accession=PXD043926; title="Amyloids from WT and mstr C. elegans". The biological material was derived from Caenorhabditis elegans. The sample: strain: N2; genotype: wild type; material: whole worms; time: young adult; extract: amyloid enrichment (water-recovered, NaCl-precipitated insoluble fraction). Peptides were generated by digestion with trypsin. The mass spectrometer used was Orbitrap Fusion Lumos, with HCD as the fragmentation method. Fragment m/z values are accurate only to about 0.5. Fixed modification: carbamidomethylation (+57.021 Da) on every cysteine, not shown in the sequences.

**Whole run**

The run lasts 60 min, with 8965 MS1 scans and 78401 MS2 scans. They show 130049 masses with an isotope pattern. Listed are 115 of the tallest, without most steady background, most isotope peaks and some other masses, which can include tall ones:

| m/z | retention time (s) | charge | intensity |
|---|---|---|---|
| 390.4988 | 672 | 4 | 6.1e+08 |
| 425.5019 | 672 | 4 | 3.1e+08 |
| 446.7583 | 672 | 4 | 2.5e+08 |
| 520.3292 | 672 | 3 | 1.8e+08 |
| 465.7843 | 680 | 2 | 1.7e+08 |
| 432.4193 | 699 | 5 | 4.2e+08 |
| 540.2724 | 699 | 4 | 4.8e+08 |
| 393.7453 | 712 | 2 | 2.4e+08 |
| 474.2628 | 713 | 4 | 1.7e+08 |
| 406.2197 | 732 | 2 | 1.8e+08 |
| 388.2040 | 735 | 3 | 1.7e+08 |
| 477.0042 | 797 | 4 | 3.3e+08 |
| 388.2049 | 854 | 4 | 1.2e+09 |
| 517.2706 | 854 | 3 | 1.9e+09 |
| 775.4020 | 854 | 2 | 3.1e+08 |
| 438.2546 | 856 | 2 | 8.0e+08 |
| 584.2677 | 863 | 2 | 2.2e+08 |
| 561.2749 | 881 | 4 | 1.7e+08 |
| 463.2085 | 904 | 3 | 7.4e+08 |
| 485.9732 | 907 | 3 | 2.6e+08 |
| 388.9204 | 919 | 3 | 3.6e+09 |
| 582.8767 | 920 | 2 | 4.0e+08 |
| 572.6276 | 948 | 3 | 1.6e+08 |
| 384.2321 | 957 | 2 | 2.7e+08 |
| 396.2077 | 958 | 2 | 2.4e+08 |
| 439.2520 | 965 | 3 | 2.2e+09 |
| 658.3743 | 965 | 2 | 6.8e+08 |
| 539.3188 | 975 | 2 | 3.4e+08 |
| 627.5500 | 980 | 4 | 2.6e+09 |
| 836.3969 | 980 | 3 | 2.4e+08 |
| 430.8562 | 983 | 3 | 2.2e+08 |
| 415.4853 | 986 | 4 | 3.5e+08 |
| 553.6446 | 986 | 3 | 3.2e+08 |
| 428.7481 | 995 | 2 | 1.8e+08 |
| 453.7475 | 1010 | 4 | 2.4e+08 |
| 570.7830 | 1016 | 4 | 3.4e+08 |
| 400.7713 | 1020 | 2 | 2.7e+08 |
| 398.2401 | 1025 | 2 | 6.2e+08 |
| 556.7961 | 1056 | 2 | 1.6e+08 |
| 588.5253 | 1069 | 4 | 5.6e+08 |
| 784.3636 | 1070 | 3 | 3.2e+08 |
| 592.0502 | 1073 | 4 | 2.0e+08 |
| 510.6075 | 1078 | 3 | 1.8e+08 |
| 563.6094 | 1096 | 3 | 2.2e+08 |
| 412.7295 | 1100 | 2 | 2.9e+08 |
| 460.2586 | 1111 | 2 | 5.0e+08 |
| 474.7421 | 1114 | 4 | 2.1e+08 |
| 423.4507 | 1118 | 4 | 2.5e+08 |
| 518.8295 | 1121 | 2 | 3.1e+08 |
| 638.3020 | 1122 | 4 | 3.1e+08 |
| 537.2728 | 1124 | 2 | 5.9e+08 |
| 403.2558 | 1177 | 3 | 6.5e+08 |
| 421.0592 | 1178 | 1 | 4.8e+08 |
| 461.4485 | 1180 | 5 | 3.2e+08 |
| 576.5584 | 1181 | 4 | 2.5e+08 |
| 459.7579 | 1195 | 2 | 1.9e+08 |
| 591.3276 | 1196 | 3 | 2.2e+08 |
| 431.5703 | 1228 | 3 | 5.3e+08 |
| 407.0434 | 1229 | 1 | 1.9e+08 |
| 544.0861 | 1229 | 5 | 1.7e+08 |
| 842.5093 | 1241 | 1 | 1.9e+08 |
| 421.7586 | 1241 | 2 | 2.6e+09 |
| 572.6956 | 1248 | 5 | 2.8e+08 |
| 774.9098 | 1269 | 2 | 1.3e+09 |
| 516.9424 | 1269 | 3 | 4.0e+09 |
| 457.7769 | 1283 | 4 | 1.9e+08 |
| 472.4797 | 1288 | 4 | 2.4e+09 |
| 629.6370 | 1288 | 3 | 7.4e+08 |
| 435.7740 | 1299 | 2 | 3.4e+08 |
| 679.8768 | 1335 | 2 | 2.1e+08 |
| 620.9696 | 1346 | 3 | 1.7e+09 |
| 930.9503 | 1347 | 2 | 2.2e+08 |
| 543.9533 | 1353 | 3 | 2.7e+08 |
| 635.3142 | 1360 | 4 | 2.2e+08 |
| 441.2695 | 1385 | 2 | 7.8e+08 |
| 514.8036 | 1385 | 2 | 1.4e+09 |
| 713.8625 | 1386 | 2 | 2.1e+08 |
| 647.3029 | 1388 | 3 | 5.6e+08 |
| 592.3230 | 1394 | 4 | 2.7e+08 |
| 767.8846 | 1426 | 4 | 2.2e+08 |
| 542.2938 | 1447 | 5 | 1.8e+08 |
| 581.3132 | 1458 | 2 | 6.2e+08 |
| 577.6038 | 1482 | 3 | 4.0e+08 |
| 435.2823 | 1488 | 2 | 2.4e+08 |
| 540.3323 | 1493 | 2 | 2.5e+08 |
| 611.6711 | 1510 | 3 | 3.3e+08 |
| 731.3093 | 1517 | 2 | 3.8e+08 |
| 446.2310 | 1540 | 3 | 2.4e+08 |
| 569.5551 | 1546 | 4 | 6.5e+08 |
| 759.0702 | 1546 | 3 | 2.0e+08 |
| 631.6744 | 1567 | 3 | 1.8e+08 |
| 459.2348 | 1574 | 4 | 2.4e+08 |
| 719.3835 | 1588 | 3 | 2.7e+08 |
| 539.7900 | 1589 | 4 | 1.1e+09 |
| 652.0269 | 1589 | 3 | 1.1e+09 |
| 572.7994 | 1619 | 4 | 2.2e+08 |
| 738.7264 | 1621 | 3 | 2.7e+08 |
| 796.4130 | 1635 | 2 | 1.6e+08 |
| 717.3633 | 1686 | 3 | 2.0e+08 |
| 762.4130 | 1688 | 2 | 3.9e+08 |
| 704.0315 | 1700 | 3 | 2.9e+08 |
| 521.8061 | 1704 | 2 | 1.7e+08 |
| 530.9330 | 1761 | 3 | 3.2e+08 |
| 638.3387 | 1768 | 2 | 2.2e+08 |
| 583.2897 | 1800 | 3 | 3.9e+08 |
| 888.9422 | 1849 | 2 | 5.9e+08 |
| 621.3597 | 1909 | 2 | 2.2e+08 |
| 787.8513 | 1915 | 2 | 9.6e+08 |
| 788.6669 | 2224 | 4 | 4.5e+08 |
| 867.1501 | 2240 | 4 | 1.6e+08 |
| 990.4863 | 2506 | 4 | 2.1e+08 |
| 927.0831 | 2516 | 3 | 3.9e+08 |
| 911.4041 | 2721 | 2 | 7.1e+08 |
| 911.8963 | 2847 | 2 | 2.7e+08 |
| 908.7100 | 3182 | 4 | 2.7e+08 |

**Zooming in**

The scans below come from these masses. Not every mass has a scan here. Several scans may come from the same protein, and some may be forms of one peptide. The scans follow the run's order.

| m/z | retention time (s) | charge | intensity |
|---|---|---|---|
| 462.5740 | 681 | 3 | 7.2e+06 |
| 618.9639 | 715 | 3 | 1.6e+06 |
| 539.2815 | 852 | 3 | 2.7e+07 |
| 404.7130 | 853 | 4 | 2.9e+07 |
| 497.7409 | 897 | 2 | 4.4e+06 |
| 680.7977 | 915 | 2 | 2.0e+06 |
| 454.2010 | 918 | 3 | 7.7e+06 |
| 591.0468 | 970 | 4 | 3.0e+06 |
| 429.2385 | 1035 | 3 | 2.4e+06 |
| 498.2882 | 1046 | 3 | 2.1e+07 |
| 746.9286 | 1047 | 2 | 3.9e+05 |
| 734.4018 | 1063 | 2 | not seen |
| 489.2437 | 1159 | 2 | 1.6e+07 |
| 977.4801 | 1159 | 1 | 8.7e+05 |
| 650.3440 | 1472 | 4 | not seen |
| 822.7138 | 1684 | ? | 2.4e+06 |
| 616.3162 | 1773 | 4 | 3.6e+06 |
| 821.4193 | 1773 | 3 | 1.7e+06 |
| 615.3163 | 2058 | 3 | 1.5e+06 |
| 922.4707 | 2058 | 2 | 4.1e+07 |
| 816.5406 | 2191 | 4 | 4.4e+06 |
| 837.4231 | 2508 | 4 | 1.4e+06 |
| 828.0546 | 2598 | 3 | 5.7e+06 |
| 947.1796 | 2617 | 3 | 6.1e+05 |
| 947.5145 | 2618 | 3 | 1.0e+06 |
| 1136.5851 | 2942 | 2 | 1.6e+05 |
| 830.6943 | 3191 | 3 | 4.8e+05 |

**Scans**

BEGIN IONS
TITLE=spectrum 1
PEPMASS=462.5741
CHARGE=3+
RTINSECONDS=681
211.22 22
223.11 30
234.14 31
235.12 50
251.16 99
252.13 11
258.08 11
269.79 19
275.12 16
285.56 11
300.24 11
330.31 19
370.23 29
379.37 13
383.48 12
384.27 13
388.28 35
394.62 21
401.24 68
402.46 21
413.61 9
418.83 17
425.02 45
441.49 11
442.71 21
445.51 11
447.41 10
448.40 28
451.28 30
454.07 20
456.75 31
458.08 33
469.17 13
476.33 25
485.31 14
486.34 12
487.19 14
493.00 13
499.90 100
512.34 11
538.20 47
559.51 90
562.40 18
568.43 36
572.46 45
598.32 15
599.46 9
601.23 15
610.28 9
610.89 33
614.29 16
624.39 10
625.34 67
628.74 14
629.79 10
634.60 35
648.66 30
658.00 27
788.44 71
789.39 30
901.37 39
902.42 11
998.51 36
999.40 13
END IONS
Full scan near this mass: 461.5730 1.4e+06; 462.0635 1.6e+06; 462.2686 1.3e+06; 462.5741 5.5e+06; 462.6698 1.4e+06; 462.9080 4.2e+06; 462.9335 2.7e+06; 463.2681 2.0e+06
Top candidate: LHHPLYSHPER [0.99]
Source protein: Alternative N-terminal open reading frame of ZYX-1 (azyx-1, A0A9J5HVW4)
Interpreted peaks:
a2	223.11
b2	251.16
y4++	269.79
b3-H2O	370.23
b3	388.28
y6++	394.62
y3	401.24
b7++ or y10+++	425.02
y7++	451.28
p-H2O+++	456.75
b4	485.31
y8++	499.90
y4	538.20
y9++	568.43
b5	598.32
y5	625.34
y6	788.44
y6 isotope	789.39
y7	901.37
y7 isotope	902.42
y8	998.51
y8 isotope	999.40

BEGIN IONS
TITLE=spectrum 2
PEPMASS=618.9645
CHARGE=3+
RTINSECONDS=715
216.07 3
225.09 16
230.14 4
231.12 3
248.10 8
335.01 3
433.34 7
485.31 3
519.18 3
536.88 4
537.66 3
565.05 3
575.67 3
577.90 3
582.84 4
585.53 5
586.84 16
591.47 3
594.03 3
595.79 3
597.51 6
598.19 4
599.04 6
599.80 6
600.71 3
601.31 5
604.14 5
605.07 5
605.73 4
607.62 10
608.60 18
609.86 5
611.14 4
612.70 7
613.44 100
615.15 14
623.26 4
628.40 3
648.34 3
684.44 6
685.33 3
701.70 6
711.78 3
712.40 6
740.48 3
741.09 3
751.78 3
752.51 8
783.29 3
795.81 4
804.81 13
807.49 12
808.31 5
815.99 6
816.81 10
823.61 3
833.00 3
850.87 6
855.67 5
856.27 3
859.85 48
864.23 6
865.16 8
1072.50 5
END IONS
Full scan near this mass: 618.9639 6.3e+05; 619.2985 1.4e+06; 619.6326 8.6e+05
Top candidate: HSQTTEVPRCPEGQTK [0.99]
Source protein: Collagen alpha-2(IV) chain (let-2, P17140)
Interpreted peaks:
b2	225.09
y2-H2O	230.14
y2	248.10
y4	433.34
p-H2O+++	613.44
b6	684.44
b6 isotope	685.33
b13++	740.48
b7	783.29
b14++	804.81
y14++	815.99
y15++	859.85
y9	1072.50

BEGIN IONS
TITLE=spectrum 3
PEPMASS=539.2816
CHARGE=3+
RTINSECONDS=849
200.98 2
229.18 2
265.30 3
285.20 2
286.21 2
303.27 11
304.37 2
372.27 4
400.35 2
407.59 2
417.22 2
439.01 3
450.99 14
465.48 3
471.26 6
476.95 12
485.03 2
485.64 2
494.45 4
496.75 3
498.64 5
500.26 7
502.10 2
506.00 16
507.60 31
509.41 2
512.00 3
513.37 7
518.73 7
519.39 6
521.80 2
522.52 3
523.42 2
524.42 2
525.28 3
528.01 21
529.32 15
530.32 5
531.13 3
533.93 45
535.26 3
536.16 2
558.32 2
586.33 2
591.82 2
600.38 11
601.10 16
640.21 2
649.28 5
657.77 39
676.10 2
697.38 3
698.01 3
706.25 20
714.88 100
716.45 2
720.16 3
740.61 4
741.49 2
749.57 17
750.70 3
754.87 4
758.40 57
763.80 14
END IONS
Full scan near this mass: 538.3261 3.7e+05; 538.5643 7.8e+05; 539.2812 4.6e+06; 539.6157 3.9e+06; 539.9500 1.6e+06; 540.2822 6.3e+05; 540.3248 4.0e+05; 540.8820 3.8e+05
Top candidate: TSNNWLSRKPEQR [0.99]
Source protein: Alternative N-terminal open reading frame of ZYX-1 (azyx-1, A0A9J5HVW4)
Interpreted peaks:
y2 or b3	303.27
b4	417.22
y7++	450.99
y11+++	476.95
y12+++	506.00
y8++	507.60
y4	529.32
y4 isotope	530.32
y9++	600.38
y10++ or b11++	657.77
y11++	714.88
b6	716.45

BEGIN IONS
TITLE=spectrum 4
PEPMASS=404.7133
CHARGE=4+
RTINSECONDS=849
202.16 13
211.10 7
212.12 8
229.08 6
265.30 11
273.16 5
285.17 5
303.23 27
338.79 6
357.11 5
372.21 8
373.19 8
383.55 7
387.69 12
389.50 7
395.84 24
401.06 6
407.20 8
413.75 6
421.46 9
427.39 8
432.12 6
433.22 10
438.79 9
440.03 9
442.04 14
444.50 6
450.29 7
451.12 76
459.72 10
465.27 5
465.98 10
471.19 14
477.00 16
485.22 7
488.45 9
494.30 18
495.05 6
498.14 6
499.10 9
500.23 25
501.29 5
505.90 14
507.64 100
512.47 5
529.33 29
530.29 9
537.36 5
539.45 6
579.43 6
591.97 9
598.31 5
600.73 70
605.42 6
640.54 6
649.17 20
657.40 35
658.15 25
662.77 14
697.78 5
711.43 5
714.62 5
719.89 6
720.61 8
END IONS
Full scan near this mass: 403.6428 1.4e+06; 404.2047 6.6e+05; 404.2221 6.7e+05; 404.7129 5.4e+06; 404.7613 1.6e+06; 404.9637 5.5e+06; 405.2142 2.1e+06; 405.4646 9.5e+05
The same neutral mass as scan 3, in a different charge state and at about the same time. Recurring here: that scan's y4, y7++, y8++, y9++, y11++ and y12+++.
Top candidate: TSNNWLSRKPEQR [0.99]
Source protein: Alternative N-terminal open reading frame of ZYX-1 (azyx-1, A0A9J5HVW4)
Interpreted peaks:
y4++	265.30
y2 or b3	303.23
b10+++	395.84
y6++	407.20
y3	432.12
y10+++ or b11+++	438.79
y7++	451.12
y12+++	505.90
y8++	507.64
y4	529.33
y4 isotope	530.29
y9++	600.73
y11++	714.62

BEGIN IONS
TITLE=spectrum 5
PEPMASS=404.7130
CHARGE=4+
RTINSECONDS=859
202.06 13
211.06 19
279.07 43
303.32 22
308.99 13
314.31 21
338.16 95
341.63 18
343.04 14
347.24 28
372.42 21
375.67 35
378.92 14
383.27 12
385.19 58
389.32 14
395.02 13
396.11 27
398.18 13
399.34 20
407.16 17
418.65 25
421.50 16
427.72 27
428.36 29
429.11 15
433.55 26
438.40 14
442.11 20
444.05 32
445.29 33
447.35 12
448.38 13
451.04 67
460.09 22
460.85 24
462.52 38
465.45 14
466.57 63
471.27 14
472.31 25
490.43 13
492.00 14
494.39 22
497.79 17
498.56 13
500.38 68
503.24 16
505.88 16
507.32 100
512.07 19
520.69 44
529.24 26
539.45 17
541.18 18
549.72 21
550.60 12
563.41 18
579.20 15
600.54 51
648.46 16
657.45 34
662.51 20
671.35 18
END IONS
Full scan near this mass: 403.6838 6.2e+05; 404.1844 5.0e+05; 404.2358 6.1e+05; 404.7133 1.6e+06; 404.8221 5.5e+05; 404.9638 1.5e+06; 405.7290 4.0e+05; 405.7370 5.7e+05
The same neutral mass as scan 3, in a different charge state and at about the same time. Shared peaks include scan 3's y4, y7++, y8++ and y9++.
Top candidate: TSNNWLSRKPEQR [0.99]
Source protein: Alternative N-terminal open reading frame of ZYX-1 (azyx-1, A0A9J5HVW4)
Interpreted peaks:
y2 or b3	303.32
y7++	451.04
y8++	507.32
y4	529.24
y9++	600.54

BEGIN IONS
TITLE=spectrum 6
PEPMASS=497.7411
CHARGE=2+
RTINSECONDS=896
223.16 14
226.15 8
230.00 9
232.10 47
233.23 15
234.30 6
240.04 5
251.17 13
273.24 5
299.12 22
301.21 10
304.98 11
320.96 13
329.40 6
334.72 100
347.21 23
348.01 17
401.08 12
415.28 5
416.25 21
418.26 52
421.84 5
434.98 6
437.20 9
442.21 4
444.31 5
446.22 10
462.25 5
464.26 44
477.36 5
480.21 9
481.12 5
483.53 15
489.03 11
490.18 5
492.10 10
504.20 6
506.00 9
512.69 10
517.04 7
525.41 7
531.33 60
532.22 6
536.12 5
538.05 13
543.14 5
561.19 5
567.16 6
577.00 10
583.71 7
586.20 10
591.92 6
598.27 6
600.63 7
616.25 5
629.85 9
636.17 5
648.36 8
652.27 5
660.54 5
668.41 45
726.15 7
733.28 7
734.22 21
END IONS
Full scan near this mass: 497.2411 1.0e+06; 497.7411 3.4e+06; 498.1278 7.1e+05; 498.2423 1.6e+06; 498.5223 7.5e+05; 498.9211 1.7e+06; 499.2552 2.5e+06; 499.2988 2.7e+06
Top candidate: YYHLAN(deam)GR [0.95]
Source protein: Alternative N-terminal open reading frame of ZYX-1 (azyx-1, A0A9J5HVW4)
Interpreted peaks:
y2	232.10
a2	299.12
y6++	334.72
y3	347.21
y7++	416.25
y4	418.26
b3-H2O	446.22
b3	464.26
p-H2O++	489.03
y5	531.33
y5 isotope	532.22
b5	648.36
y6	668.41

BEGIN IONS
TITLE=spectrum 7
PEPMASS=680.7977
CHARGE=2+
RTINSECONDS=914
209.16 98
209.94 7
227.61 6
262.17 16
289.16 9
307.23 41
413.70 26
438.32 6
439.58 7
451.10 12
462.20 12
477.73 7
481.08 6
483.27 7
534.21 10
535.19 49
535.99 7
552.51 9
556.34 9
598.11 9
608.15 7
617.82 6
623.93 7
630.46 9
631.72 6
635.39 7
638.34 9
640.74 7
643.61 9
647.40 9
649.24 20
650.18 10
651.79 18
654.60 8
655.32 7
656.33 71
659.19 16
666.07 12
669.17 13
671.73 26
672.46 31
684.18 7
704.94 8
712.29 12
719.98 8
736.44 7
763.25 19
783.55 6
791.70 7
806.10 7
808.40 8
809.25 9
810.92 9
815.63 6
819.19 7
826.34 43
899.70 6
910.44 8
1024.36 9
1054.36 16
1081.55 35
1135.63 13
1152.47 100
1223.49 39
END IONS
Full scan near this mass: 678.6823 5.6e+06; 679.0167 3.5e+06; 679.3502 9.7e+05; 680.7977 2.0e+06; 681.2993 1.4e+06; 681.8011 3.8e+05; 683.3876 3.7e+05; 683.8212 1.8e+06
Top candidate: HAAGNFNNPMCK [0.99]
Source protein: Probable succinyl-CoA:3-ketoacid coenzyme A transferase, mitochondrial (C05C10.3, Q09450)
Interpreted peaks:
b2	209.16
b3-H2O	262.17
y2-H2O	289.16
y2	307.23
b8++	413.70
y3	438.32
b5	451.10
b9++	462.20
y4	535.19
b6	598.11
y5	649.24
y5 isotope	650.18
p-H2O++	671.73
b7	712.29
y6	763.25
b8-H2O	808.40
b8-NH3	809.25
b8	826.34
y7	910.44
y8	1024.36
b10	1054.36
y9	1081.55
y10	1152.47
y11	1223.49

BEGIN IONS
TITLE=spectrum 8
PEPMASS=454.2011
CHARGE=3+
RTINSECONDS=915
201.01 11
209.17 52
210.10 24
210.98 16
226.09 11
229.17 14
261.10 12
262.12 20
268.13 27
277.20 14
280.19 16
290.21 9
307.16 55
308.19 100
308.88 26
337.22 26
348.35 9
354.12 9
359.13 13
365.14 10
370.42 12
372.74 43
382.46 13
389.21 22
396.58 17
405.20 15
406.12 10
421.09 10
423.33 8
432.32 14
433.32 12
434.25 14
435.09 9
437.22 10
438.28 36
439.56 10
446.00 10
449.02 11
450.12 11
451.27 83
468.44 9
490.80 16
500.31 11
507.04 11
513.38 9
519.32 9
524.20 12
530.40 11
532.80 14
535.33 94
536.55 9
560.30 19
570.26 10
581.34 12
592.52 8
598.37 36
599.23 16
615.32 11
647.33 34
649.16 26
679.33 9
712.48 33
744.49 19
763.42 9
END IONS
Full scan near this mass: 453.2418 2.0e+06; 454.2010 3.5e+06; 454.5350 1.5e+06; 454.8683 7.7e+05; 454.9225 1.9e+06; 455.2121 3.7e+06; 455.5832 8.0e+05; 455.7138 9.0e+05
The same neutral mass as scan 7, in a different charge state and at about the same time. The peaks in common include scan 7's b2, b5, b6, b7, y2, y3, y4 and y6.
Top candidate: HAAGNFNNPMCK [0.99]
Source protein: Probable succinyl-CoA:3-ketoacid coenzyme A transferase, mitochondrial (C05C10.3, Q09450)
Interpreted peaks:
b2	209.17
b3	280.19
y2-NH3	290.21
y2	307.16
b4	337.22
y6++	382.46
b5-NH3	434.25
y3	438.28
b5	451.27
y4	535.33
b6	598.37
b6 isotope	599.23
b7	712.48
y6	763.42

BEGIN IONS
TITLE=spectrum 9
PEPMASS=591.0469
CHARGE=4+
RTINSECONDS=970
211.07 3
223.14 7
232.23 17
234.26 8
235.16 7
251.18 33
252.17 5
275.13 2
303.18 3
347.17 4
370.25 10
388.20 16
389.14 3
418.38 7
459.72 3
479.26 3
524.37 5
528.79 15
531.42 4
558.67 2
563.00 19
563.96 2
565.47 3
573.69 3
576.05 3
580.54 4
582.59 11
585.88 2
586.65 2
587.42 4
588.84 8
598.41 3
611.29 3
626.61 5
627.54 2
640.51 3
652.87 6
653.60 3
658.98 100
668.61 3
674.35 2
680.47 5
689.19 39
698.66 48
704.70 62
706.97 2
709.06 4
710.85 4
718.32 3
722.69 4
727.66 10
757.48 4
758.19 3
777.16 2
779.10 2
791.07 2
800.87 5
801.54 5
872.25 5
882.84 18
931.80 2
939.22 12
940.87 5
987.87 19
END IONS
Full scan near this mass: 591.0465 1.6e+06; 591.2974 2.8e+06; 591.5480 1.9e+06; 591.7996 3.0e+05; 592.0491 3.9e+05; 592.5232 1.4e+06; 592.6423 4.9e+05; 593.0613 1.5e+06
Compared with scan 6, the neutral mass is about 1366.69 Da heavier. Recurring here: that scan's y2, y3, y4 and y5.
Top candidate: LHHPLYSHPERYYHLAN(deam)GR [0.98]
Source protein: Alternative N-terminal open reading frame of ZYX-1 (azyx-1, A0A9J5HVW4)
Interpreted peaks:
y2	232.23
b4-H2O++ or b2-NH3	234.26
b2	251.18
y3	347.17
b3-H2O	370.25
b3	388.20
b3 isotope	389.14
y4	418.38
y5	531.42
y9++	576.05
b5	598.41
y10++	640.51
y16+++	658.98
y11++	689.19
y17-H2O+++	698.66
y17+++	704.70
y14++	882.84
y15++	939.22
y16++	987.87

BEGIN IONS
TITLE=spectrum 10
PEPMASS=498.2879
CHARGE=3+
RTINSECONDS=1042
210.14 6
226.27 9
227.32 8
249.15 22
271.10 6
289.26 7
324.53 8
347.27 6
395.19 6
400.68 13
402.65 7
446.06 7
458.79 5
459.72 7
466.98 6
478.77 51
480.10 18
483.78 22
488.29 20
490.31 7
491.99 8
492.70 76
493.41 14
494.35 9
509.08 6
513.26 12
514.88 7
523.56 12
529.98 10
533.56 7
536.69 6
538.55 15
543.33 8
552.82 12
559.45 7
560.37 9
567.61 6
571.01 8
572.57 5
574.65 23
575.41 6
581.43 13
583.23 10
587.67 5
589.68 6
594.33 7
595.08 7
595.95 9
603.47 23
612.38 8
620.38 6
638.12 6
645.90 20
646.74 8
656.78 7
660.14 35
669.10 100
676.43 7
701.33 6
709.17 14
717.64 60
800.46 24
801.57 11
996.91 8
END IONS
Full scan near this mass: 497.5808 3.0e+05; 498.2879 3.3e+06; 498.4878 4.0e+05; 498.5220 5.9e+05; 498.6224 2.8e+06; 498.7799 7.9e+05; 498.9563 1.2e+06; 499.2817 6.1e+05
Top candidate: RPSRPVPQWTLR [0.99]
Source protein: Alternative N-terminal open reading frame of ZYX-1 (azyx-1, A0A9J5HVW4)
Interpreted peaks:
b4++	249.15
b6++	347.27
y6++	400.68
b8++	459.72
p-H2O+++	492.70
b9++	552.82
b5	594.33
b10++	603.47
y10++	620.38
b11++	660.14
y11++	669.10
y6	800.46
y6 isotope	801.57

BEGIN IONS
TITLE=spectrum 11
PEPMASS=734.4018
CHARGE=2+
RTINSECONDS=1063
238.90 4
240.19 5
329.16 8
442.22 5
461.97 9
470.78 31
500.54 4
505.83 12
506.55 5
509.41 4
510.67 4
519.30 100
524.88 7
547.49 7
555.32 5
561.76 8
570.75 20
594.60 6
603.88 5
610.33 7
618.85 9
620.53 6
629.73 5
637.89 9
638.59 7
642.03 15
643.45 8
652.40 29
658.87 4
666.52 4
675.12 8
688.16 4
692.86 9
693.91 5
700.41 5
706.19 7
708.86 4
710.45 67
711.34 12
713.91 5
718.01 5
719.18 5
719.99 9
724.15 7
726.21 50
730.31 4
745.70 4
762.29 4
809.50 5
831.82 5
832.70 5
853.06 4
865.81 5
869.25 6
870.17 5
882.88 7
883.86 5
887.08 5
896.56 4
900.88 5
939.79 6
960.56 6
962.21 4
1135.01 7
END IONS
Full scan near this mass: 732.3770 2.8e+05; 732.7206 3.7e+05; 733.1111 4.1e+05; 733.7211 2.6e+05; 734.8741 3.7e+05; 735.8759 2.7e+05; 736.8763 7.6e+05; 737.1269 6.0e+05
Top candidate: GFPGPEGLAGPK(carb)GLK [0.25] / GFPGPEGLAGPKGLK(carb) [0.10] / another sequence or form [0.65]
Localization is not certain.
Source protein: Collagen alpha-2(IV) chain (let-2, P17140), if the peptide is right
Interpreted peaks under the best match:
b7 or y6	642.03
b14-H2O++	652.40
p-NH3++	726.21

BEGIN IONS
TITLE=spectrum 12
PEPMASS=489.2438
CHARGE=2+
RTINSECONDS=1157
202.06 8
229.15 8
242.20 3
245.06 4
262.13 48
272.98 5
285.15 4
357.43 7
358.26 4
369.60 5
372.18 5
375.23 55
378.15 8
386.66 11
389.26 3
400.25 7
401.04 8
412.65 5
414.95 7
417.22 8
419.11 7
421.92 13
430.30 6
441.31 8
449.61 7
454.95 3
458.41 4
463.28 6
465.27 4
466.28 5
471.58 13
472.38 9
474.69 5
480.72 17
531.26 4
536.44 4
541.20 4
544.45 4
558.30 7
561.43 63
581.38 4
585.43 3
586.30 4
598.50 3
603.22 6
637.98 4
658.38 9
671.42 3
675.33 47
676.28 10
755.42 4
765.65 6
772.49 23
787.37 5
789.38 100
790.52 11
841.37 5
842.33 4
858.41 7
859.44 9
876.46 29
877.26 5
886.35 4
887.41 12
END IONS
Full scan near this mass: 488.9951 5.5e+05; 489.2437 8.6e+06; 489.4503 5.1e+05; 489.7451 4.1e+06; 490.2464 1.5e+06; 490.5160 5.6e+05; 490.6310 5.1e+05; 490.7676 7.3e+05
Top candidate: TSNNWLSR [0.99]
Source protein: Alternative N-terminal open reading frame of ZYX-1 (azyx-1, A0A9J5HVW4)
Interpreted peaks:
y2	262.13
b3-H2O	285.15
y3	375.23
b4	417.22
y4	561.43
b5-NH3	586.30
b5	603.22
y5-NH3	658.38
y5	675.33
y5 isotope	676.28
y6	789.38
y6 isotope	790.52
y7-H2O	858.41
y7-NH3	859.44
y7	876.46

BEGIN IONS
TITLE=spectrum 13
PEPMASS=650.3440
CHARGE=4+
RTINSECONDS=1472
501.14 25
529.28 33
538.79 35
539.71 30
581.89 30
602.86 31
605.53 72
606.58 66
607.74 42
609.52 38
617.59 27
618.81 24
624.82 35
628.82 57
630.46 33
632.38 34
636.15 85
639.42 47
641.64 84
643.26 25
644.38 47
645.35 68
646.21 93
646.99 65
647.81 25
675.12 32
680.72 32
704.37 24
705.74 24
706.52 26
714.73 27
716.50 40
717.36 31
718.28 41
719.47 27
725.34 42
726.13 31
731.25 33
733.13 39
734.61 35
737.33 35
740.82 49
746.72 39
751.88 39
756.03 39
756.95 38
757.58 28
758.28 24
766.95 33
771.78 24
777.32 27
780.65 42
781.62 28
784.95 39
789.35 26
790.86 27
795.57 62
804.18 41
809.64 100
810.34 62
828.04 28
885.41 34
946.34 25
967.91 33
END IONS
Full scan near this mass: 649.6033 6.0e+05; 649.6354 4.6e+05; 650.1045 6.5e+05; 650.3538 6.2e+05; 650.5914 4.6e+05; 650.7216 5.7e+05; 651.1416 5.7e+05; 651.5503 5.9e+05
Top candidate: no peptide assigned

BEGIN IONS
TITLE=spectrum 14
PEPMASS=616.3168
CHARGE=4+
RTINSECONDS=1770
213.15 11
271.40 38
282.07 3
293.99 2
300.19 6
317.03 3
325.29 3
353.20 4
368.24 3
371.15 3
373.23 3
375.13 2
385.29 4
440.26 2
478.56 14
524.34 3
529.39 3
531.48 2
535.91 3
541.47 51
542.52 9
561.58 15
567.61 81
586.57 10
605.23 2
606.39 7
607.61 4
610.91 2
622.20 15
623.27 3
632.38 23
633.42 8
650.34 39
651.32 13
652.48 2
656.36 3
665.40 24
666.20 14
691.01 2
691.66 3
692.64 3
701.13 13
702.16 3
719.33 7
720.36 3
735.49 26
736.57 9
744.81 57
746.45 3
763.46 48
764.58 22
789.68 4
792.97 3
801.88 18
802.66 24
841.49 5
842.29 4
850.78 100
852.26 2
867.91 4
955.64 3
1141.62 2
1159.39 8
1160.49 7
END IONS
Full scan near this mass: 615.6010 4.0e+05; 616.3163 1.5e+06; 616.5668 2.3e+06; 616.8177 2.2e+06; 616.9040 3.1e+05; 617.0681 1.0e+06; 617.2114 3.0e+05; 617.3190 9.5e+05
Top candidate: ARSFSTIPDSASATDLWDPRLR [0.99]
Source protein: Alternative N-terminal open reading frame of ZYX-1 (azyx-1, A0A9J5HVW4)
Interpreted peaks:
y4++	271.40
y7++	478.56
y4-NH3	524.34
y8++	535.91
y4	541.47
y4 isotope	542.52
b11++ or y15+++	567.61
y9++	586.57
b12++	610.91
y10++ or a6	622.20
b6-H2O	632.38
b6	650.34
b6 isotope	651.32
y11++	665.40
y12++	701.13
a7 or y13-H2O++	735.49
y13++	744.81
b7	763.46
b7 isotope	764.58
y14++ or b16-H2O++	801.88
y15++	850.78
y7	955.64

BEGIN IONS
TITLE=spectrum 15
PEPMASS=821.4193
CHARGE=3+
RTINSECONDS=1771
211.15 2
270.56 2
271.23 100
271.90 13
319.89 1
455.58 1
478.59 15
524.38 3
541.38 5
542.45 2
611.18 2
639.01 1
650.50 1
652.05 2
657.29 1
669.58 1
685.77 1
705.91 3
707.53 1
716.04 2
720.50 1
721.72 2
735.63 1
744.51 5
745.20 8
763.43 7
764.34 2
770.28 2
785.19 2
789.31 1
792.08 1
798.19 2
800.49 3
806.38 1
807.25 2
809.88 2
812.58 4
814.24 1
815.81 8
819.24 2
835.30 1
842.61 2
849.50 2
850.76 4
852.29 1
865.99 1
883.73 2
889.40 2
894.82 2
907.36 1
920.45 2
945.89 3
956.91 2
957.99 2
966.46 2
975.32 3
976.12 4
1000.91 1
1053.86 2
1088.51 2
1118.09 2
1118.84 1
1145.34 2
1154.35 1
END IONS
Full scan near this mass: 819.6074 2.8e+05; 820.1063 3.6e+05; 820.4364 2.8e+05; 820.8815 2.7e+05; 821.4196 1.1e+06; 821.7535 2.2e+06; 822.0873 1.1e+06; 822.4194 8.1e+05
The same neutral mass as scan 14, in a different charge state and at about the same time. Recurring here: scan 14's b7, b12++, y4, y7++, y13++ and y15++.
Top candidate: ARSFSTIPDSASATDLWDPRLR [0.99]
Source protein: Alternative N-terminal open reading frame of ZYX-1 (azyx-1, A0A9J5HVW4)
Interpreted peaks:
b2-NH3	211.15
y4++ or y2-NH3	271.23
y7++	478.59
y4-NH3	524.38
y4	541.38
y4 isotope	542.45
b12++	611.18
y13++	744.51
b7	763.43
b7 isotope	764.34
p-H2O+++	815.81
y15++	850.76
b9	975.32
y20++	1118.09

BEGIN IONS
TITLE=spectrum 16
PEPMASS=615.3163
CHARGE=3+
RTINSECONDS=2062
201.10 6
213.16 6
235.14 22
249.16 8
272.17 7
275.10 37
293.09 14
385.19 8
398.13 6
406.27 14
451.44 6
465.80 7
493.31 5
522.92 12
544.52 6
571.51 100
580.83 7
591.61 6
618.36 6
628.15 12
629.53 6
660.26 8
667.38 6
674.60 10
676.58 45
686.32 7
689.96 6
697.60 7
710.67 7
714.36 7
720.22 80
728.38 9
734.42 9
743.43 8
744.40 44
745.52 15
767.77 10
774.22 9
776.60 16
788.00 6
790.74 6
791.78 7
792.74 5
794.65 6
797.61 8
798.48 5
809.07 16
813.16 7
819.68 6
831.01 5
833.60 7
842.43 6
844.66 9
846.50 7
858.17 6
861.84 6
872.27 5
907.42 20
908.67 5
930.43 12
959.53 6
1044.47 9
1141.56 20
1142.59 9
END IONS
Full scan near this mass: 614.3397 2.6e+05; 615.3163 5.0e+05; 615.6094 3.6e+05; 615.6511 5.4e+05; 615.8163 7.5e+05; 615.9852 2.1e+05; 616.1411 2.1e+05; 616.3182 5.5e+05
Top candidate: (ac)-SYLSPLPHYPSQSLGR [0.99]
Source protein: Alternative N-terminal open reading frame of ZYX-1 (azyx-1, A0A9J5HVW4)
Interpreted peaks:
b2-H2O	275.10
b2	293.09
b3	406.27
b4	493.31
y9++	522.92
y10++	571.51
y11++	628.15
y12-H2O++	667.38
y12++	676.58
y13++	720.22
y7	744.40
y7 isotope	745.52
y14++	776.60
y15++	858.17
y8	907.42
y9	1044.47
y10	1141.56
y10 isotope	1142.59

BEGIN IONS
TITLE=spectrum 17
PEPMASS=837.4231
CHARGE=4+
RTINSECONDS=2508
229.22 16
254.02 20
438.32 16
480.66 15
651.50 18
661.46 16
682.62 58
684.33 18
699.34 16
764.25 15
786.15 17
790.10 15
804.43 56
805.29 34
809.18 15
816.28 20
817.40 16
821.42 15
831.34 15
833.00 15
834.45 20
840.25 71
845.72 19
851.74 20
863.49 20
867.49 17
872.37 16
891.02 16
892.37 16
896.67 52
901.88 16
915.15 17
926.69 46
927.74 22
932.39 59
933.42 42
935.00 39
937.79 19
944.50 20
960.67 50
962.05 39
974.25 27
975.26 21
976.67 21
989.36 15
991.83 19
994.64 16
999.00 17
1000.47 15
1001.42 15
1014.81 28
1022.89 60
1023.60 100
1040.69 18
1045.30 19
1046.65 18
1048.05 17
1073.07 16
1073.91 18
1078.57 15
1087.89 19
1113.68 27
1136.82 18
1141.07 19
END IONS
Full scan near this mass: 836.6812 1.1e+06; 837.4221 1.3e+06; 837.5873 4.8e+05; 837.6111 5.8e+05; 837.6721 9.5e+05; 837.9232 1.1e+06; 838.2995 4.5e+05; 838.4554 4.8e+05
Top candidate: CTIVEVEEIVEPGVIAPNDVHIPSIYCHR via the M+1 peak [0.90]
Source protein: Probable succinyl-CoA:3-ketoacid coenzyme A transferase, mitochondrial (C05C10.3, Q09450)
Interpreted peaks:
y18+++	682.62
b6-H2O	684.33
y13++	804.43
b7	831.34
p-H2O++++	833.00
b15++	834.45
y14++	840.25
y15++	896.67
y7	932.39
y7 isotope	933.42
b8	960.67
y18++	1022.89
y19++	1087.89

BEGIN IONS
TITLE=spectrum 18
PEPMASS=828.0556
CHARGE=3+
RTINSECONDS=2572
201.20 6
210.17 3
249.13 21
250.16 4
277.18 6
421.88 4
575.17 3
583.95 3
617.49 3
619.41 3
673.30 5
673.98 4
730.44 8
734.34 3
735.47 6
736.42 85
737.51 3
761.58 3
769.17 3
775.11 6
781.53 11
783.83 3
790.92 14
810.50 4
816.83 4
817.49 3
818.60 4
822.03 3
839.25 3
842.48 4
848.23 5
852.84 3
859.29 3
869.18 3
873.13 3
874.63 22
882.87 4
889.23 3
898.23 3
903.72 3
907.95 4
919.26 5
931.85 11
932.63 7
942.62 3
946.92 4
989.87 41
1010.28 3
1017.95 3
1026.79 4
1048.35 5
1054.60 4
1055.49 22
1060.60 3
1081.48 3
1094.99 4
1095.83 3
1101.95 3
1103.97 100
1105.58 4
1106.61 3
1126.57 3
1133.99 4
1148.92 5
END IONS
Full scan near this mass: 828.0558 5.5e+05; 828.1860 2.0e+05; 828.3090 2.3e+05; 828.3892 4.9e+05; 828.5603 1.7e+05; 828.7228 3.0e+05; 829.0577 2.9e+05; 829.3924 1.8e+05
Top candidate: IYPMDDWTDRINNCLTEIGR [0.99]
Source protein: Alternative N-terminal open reading frame of ZYX-1 (azyx-1, A0A9J5HVW4)
Interpreted peaks:
a2	249.13
b2	277.18
y18+++	736.42
y13++	781.53
y14++	874.63
y15++	931.85
y16++	989.87
y18++	1103.97

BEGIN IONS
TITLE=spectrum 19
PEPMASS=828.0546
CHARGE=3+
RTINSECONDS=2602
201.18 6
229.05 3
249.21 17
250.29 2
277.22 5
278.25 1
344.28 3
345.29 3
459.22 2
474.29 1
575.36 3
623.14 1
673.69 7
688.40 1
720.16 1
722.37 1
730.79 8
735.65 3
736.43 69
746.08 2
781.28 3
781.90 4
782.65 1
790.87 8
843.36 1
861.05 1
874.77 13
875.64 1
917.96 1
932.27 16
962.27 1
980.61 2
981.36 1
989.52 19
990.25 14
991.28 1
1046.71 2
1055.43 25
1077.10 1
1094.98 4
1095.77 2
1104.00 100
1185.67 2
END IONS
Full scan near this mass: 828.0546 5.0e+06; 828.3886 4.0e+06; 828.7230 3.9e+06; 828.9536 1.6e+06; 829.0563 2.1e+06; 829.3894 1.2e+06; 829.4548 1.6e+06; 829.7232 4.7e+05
Same precursor as scan 18. Shared peaks include scan 18's b2, y13++, y14++, y15++, y16++, y18++ and y18+++.
Top candidate: IYPMDDWTDRINNCLTEIGR [0.99]
Source protein: Alternative N-terminal open reading frame of ZYX-1 (azyx-1, A0A9J5HVW4)
Interpreted peaks:
a2	249.21
b2	277.22
y5	575.36
y11++	673.69
y18+++	736.43
y13++	781.28
y14++	874.77
y15++	932.27
y16++	989.52
y17++	1055.43
y18++	1104.00

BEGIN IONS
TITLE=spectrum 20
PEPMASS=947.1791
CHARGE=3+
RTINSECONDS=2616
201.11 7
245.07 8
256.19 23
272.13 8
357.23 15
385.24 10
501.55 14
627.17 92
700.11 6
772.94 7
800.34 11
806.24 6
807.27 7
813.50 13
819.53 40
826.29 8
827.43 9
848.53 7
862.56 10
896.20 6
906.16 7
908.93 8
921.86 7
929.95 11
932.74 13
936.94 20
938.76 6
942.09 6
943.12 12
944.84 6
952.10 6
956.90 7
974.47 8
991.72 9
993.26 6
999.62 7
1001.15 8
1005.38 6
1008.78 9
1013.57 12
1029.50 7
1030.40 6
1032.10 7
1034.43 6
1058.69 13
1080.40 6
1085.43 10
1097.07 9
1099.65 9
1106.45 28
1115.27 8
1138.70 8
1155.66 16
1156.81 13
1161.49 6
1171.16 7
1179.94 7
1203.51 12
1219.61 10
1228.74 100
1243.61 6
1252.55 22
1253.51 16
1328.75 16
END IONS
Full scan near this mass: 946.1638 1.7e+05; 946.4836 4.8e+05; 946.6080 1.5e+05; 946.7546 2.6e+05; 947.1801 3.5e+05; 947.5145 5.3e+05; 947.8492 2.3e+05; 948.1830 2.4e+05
Top candidate: LAAEPFGELTSLKETPPGPGFGLQAALK [0.99]
Source protein: Probable NADH dehydrogenase [ubiquinone] flavoprotein 2, mitochondrial (nduv-2, Q20719)
Interpreted peaks:
b3	256.19
a4	357.23
b4	385.24
y10++	501.55
y13++	627.17
y16++	806.24
y24+++	819.53
y17++	862.56
y18++	906.16
y20++	1013.57
b10	1029.50
b10 isotope	1030.40
y11	1058.69
y22-H2O++	1097.07
y22++	1106.45
y12-NH3	1138.70
y12	1155.66
y12 isotope	1156.81
y23++	1179.94
b24++	1219.61

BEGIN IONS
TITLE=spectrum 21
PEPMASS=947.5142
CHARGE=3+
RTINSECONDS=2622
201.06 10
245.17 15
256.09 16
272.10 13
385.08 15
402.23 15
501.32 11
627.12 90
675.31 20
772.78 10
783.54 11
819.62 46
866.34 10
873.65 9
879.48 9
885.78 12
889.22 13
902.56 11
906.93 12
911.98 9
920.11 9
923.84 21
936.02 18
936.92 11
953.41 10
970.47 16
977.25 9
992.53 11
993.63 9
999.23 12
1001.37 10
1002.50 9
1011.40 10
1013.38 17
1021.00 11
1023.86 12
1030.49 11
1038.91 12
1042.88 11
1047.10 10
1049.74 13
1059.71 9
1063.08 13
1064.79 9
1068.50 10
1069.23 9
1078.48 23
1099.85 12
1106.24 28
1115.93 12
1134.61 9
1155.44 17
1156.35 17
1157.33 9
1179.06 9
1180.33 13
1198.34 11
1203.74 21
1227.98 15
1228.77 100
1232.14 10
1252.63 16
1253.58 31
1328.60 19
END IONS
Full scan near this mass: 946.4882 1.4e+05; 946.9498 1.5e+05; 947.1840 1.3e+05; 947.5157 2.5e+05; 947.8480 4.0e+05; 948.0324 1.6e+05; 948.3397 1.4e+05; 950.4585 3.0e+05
Top candidate: LAAEPFGELTSLKETPPGPGFGLQAALK via the M+1 peak [0.85] / another sequence or form [0.15]
Source protein: Probable NADH dehydrogenase [ubiquinone] flavoprotein 2, mitochondrial (nduv-2, Q20719)
Interpreted peaks:
b3	256.09
b4	385.08
y4	402.23
y10++	501.32
y13++	627.12
b18++	920.11
y10 or a10	1001.37
b10-H2O	1011.40
y22++	1106.24
y24++	1227.98
y13	1252.63
y26++	1328.60

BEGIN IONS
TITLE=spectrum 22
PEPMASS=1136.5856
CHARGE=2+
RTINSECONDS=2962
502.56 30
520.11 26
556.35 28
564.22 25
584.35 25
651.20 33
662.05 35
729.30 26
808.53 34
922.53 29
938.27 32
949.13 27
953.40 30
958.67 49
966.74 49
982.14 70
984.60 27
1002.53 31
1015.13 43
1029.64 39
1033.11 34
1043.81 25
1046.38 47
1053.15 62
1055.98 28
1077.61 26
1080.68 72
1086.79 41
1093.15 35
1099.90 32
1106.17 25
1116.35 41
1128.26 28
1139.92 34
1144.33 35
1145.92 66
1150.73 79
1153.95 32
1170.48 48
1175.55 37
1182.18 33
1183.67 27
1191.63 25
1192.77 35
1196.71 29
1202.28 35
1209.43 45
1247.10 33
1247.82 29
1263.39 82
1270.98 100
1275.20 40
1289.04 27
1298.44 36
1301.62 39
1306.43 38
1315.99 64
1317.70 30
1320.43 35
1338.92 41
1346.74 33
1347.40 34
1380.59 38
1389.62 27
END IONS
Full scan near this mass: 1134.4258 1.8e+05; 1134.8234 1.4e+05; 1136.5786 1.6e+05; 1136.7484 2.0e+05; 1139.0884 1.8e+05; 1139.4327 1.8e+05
Top candidate: no reliable match

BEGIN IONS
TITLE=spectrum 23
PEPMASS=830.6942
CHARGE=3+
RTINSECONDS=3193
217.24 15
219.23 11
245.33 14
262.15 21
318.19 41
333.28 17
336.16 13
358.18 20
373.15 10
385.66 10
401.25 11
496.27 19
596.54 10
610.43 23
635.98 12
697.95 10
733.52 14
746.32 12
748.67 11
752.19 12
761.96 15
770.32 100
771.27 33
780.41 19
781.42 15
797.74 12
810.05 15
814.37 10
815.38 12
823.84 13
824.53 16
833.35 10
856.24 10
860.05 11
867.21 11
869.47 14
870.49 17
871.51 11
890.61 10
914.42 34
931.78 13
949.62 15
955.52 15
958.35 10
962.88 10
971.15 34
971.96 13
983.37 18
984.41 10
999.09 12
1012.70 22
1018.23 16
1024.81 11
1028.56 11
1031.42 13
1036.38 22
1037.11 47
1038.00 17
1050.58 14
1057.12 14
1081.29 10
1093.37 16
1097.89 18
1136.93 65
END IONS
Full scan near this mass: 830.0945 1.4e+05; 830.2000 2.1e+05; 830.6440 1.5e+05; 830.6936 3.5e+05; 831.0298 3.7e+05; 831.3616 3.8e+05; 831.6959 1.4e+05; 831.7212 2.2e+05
Top candidate: FSTMPFLFCDFNNVCNYASR [0.99]
Source protein: Collagen alpha-2(IV) chain (let-2, P17140)
Interpreted peaks:
y2	262.15
b3-H2O	318.19
y3	333.28
b3	336.16
y4	496.27
y5	610.43
y6	770.32
y6 isotope	771.27
b7	824.53
y7	869.47
y14++	890.61
y8	983.37
y8 isotope	984.41
y16++	1012.70

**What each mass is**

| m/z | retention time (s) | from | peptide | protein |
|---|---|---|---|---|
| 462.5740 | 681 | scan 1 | LHHPLYSHPER | azyx-1 |
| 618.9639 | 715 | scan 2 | HSQTTEVPRCPEGQTK | let-2 |
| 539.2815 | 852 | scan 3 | TSNNWLSRKPEQR | azyx-1 |
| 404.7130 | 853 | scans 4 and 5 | TSNNWLSRKPEQR | azyx-1 |
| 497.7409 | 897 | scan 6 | YYHLAN(deam)GR | azyx-1 |
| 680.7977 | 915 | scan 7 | HAAGNFNNPMCK | C05C10.3 |
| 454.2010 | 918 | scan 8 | HAAGNFNNPMCK | C05C10.3 |
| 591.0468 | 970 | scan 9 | LHHPLYSHPERYYHLAN(deam)GR | azyx-1 |
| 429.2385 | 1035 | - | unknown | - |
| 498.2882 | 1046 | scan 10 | RPSRPVPQWTLR | azyx-1 |
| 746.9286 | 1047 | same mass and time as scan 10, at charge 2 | RPSRPVPQWTLR | azyx-1 |
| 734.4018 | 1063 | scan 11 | GFPGPEGLAGPK(carb)GLK (only a guess) | let-2, if the peptide is right |
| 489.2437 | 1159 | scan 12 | TSNNWLSR | azyx-1 |
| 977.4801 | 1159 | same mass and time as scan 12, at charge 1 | TSNNWLSR | azyx-1 |
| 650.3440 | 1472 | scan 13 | unknown | - |
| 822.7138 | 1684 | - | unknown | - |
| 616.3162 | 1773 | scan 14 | ARSFSTIPDSASATDLWDPRLR | azyx-1 |
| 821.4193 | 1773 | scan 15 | ARSFSTIPDSASATDLWDPRLR | azyx-1 |
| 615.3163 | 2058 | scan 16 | (ac)-SYLSPLPHYPSQSLGR | azyx-1 |
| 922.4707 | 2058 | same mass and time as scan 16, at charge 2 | (ac)-SYLSPLPHYPSQSLGR | azyx-1 |
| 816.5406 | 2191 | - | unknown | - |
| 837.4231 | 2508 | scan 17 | CTIVEVEEIVEPGVIAPNDVHIPSIYCHR via the M+1 peak | C05C10.3 |
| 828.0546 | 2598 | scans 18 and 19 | IYPMDDWTDRINNCLTEIGR | azyx-1 |
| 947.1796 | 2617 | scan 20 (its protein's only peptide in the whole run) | LAAEPFGELTSLKETPPGPGFGLQAALK | nduv-2 (rests on one peptide) |
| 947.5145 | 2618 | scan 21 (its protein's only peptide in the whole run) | LAAEPFGELTSLKETPPGPGFGLQAALK via the M+1 peak | nduv-2 (rests on one peptide) |
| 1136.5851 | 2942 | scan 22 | unknown | - |
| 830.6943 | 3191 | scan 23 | FSTMPFLFCDFNNVCNYASR | let-2 |

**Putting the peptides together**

- Scans 1, 3, 4, 5, 6, 9, 10, 12, 14, 15, 16, 18 and 19: 9 peptides of Alternative N-terminal open reading frame of ZYX-1 (azyx-1, A0A9J5HVW4). These scans cover residues 2-58, 73-84, 108-127 and 131-143 of its 166 residues.
- Scans 2 and 23: 2 peptides of Collagen alpha-2(IV) chain (let-2, P17140). These scans cover residues 1537-1552 and 1583-1602 of its 1758 residues. Scan 11 may belong here too.
- Scans 7, 8 and 17: 2 peptides of Probable succinyl-CoA:3-ketoacid coenzyme A transferase, mitochondrial (C05C10.3, Q09450). These scans cover residues 224-235 and 239-267 of its 521 residues.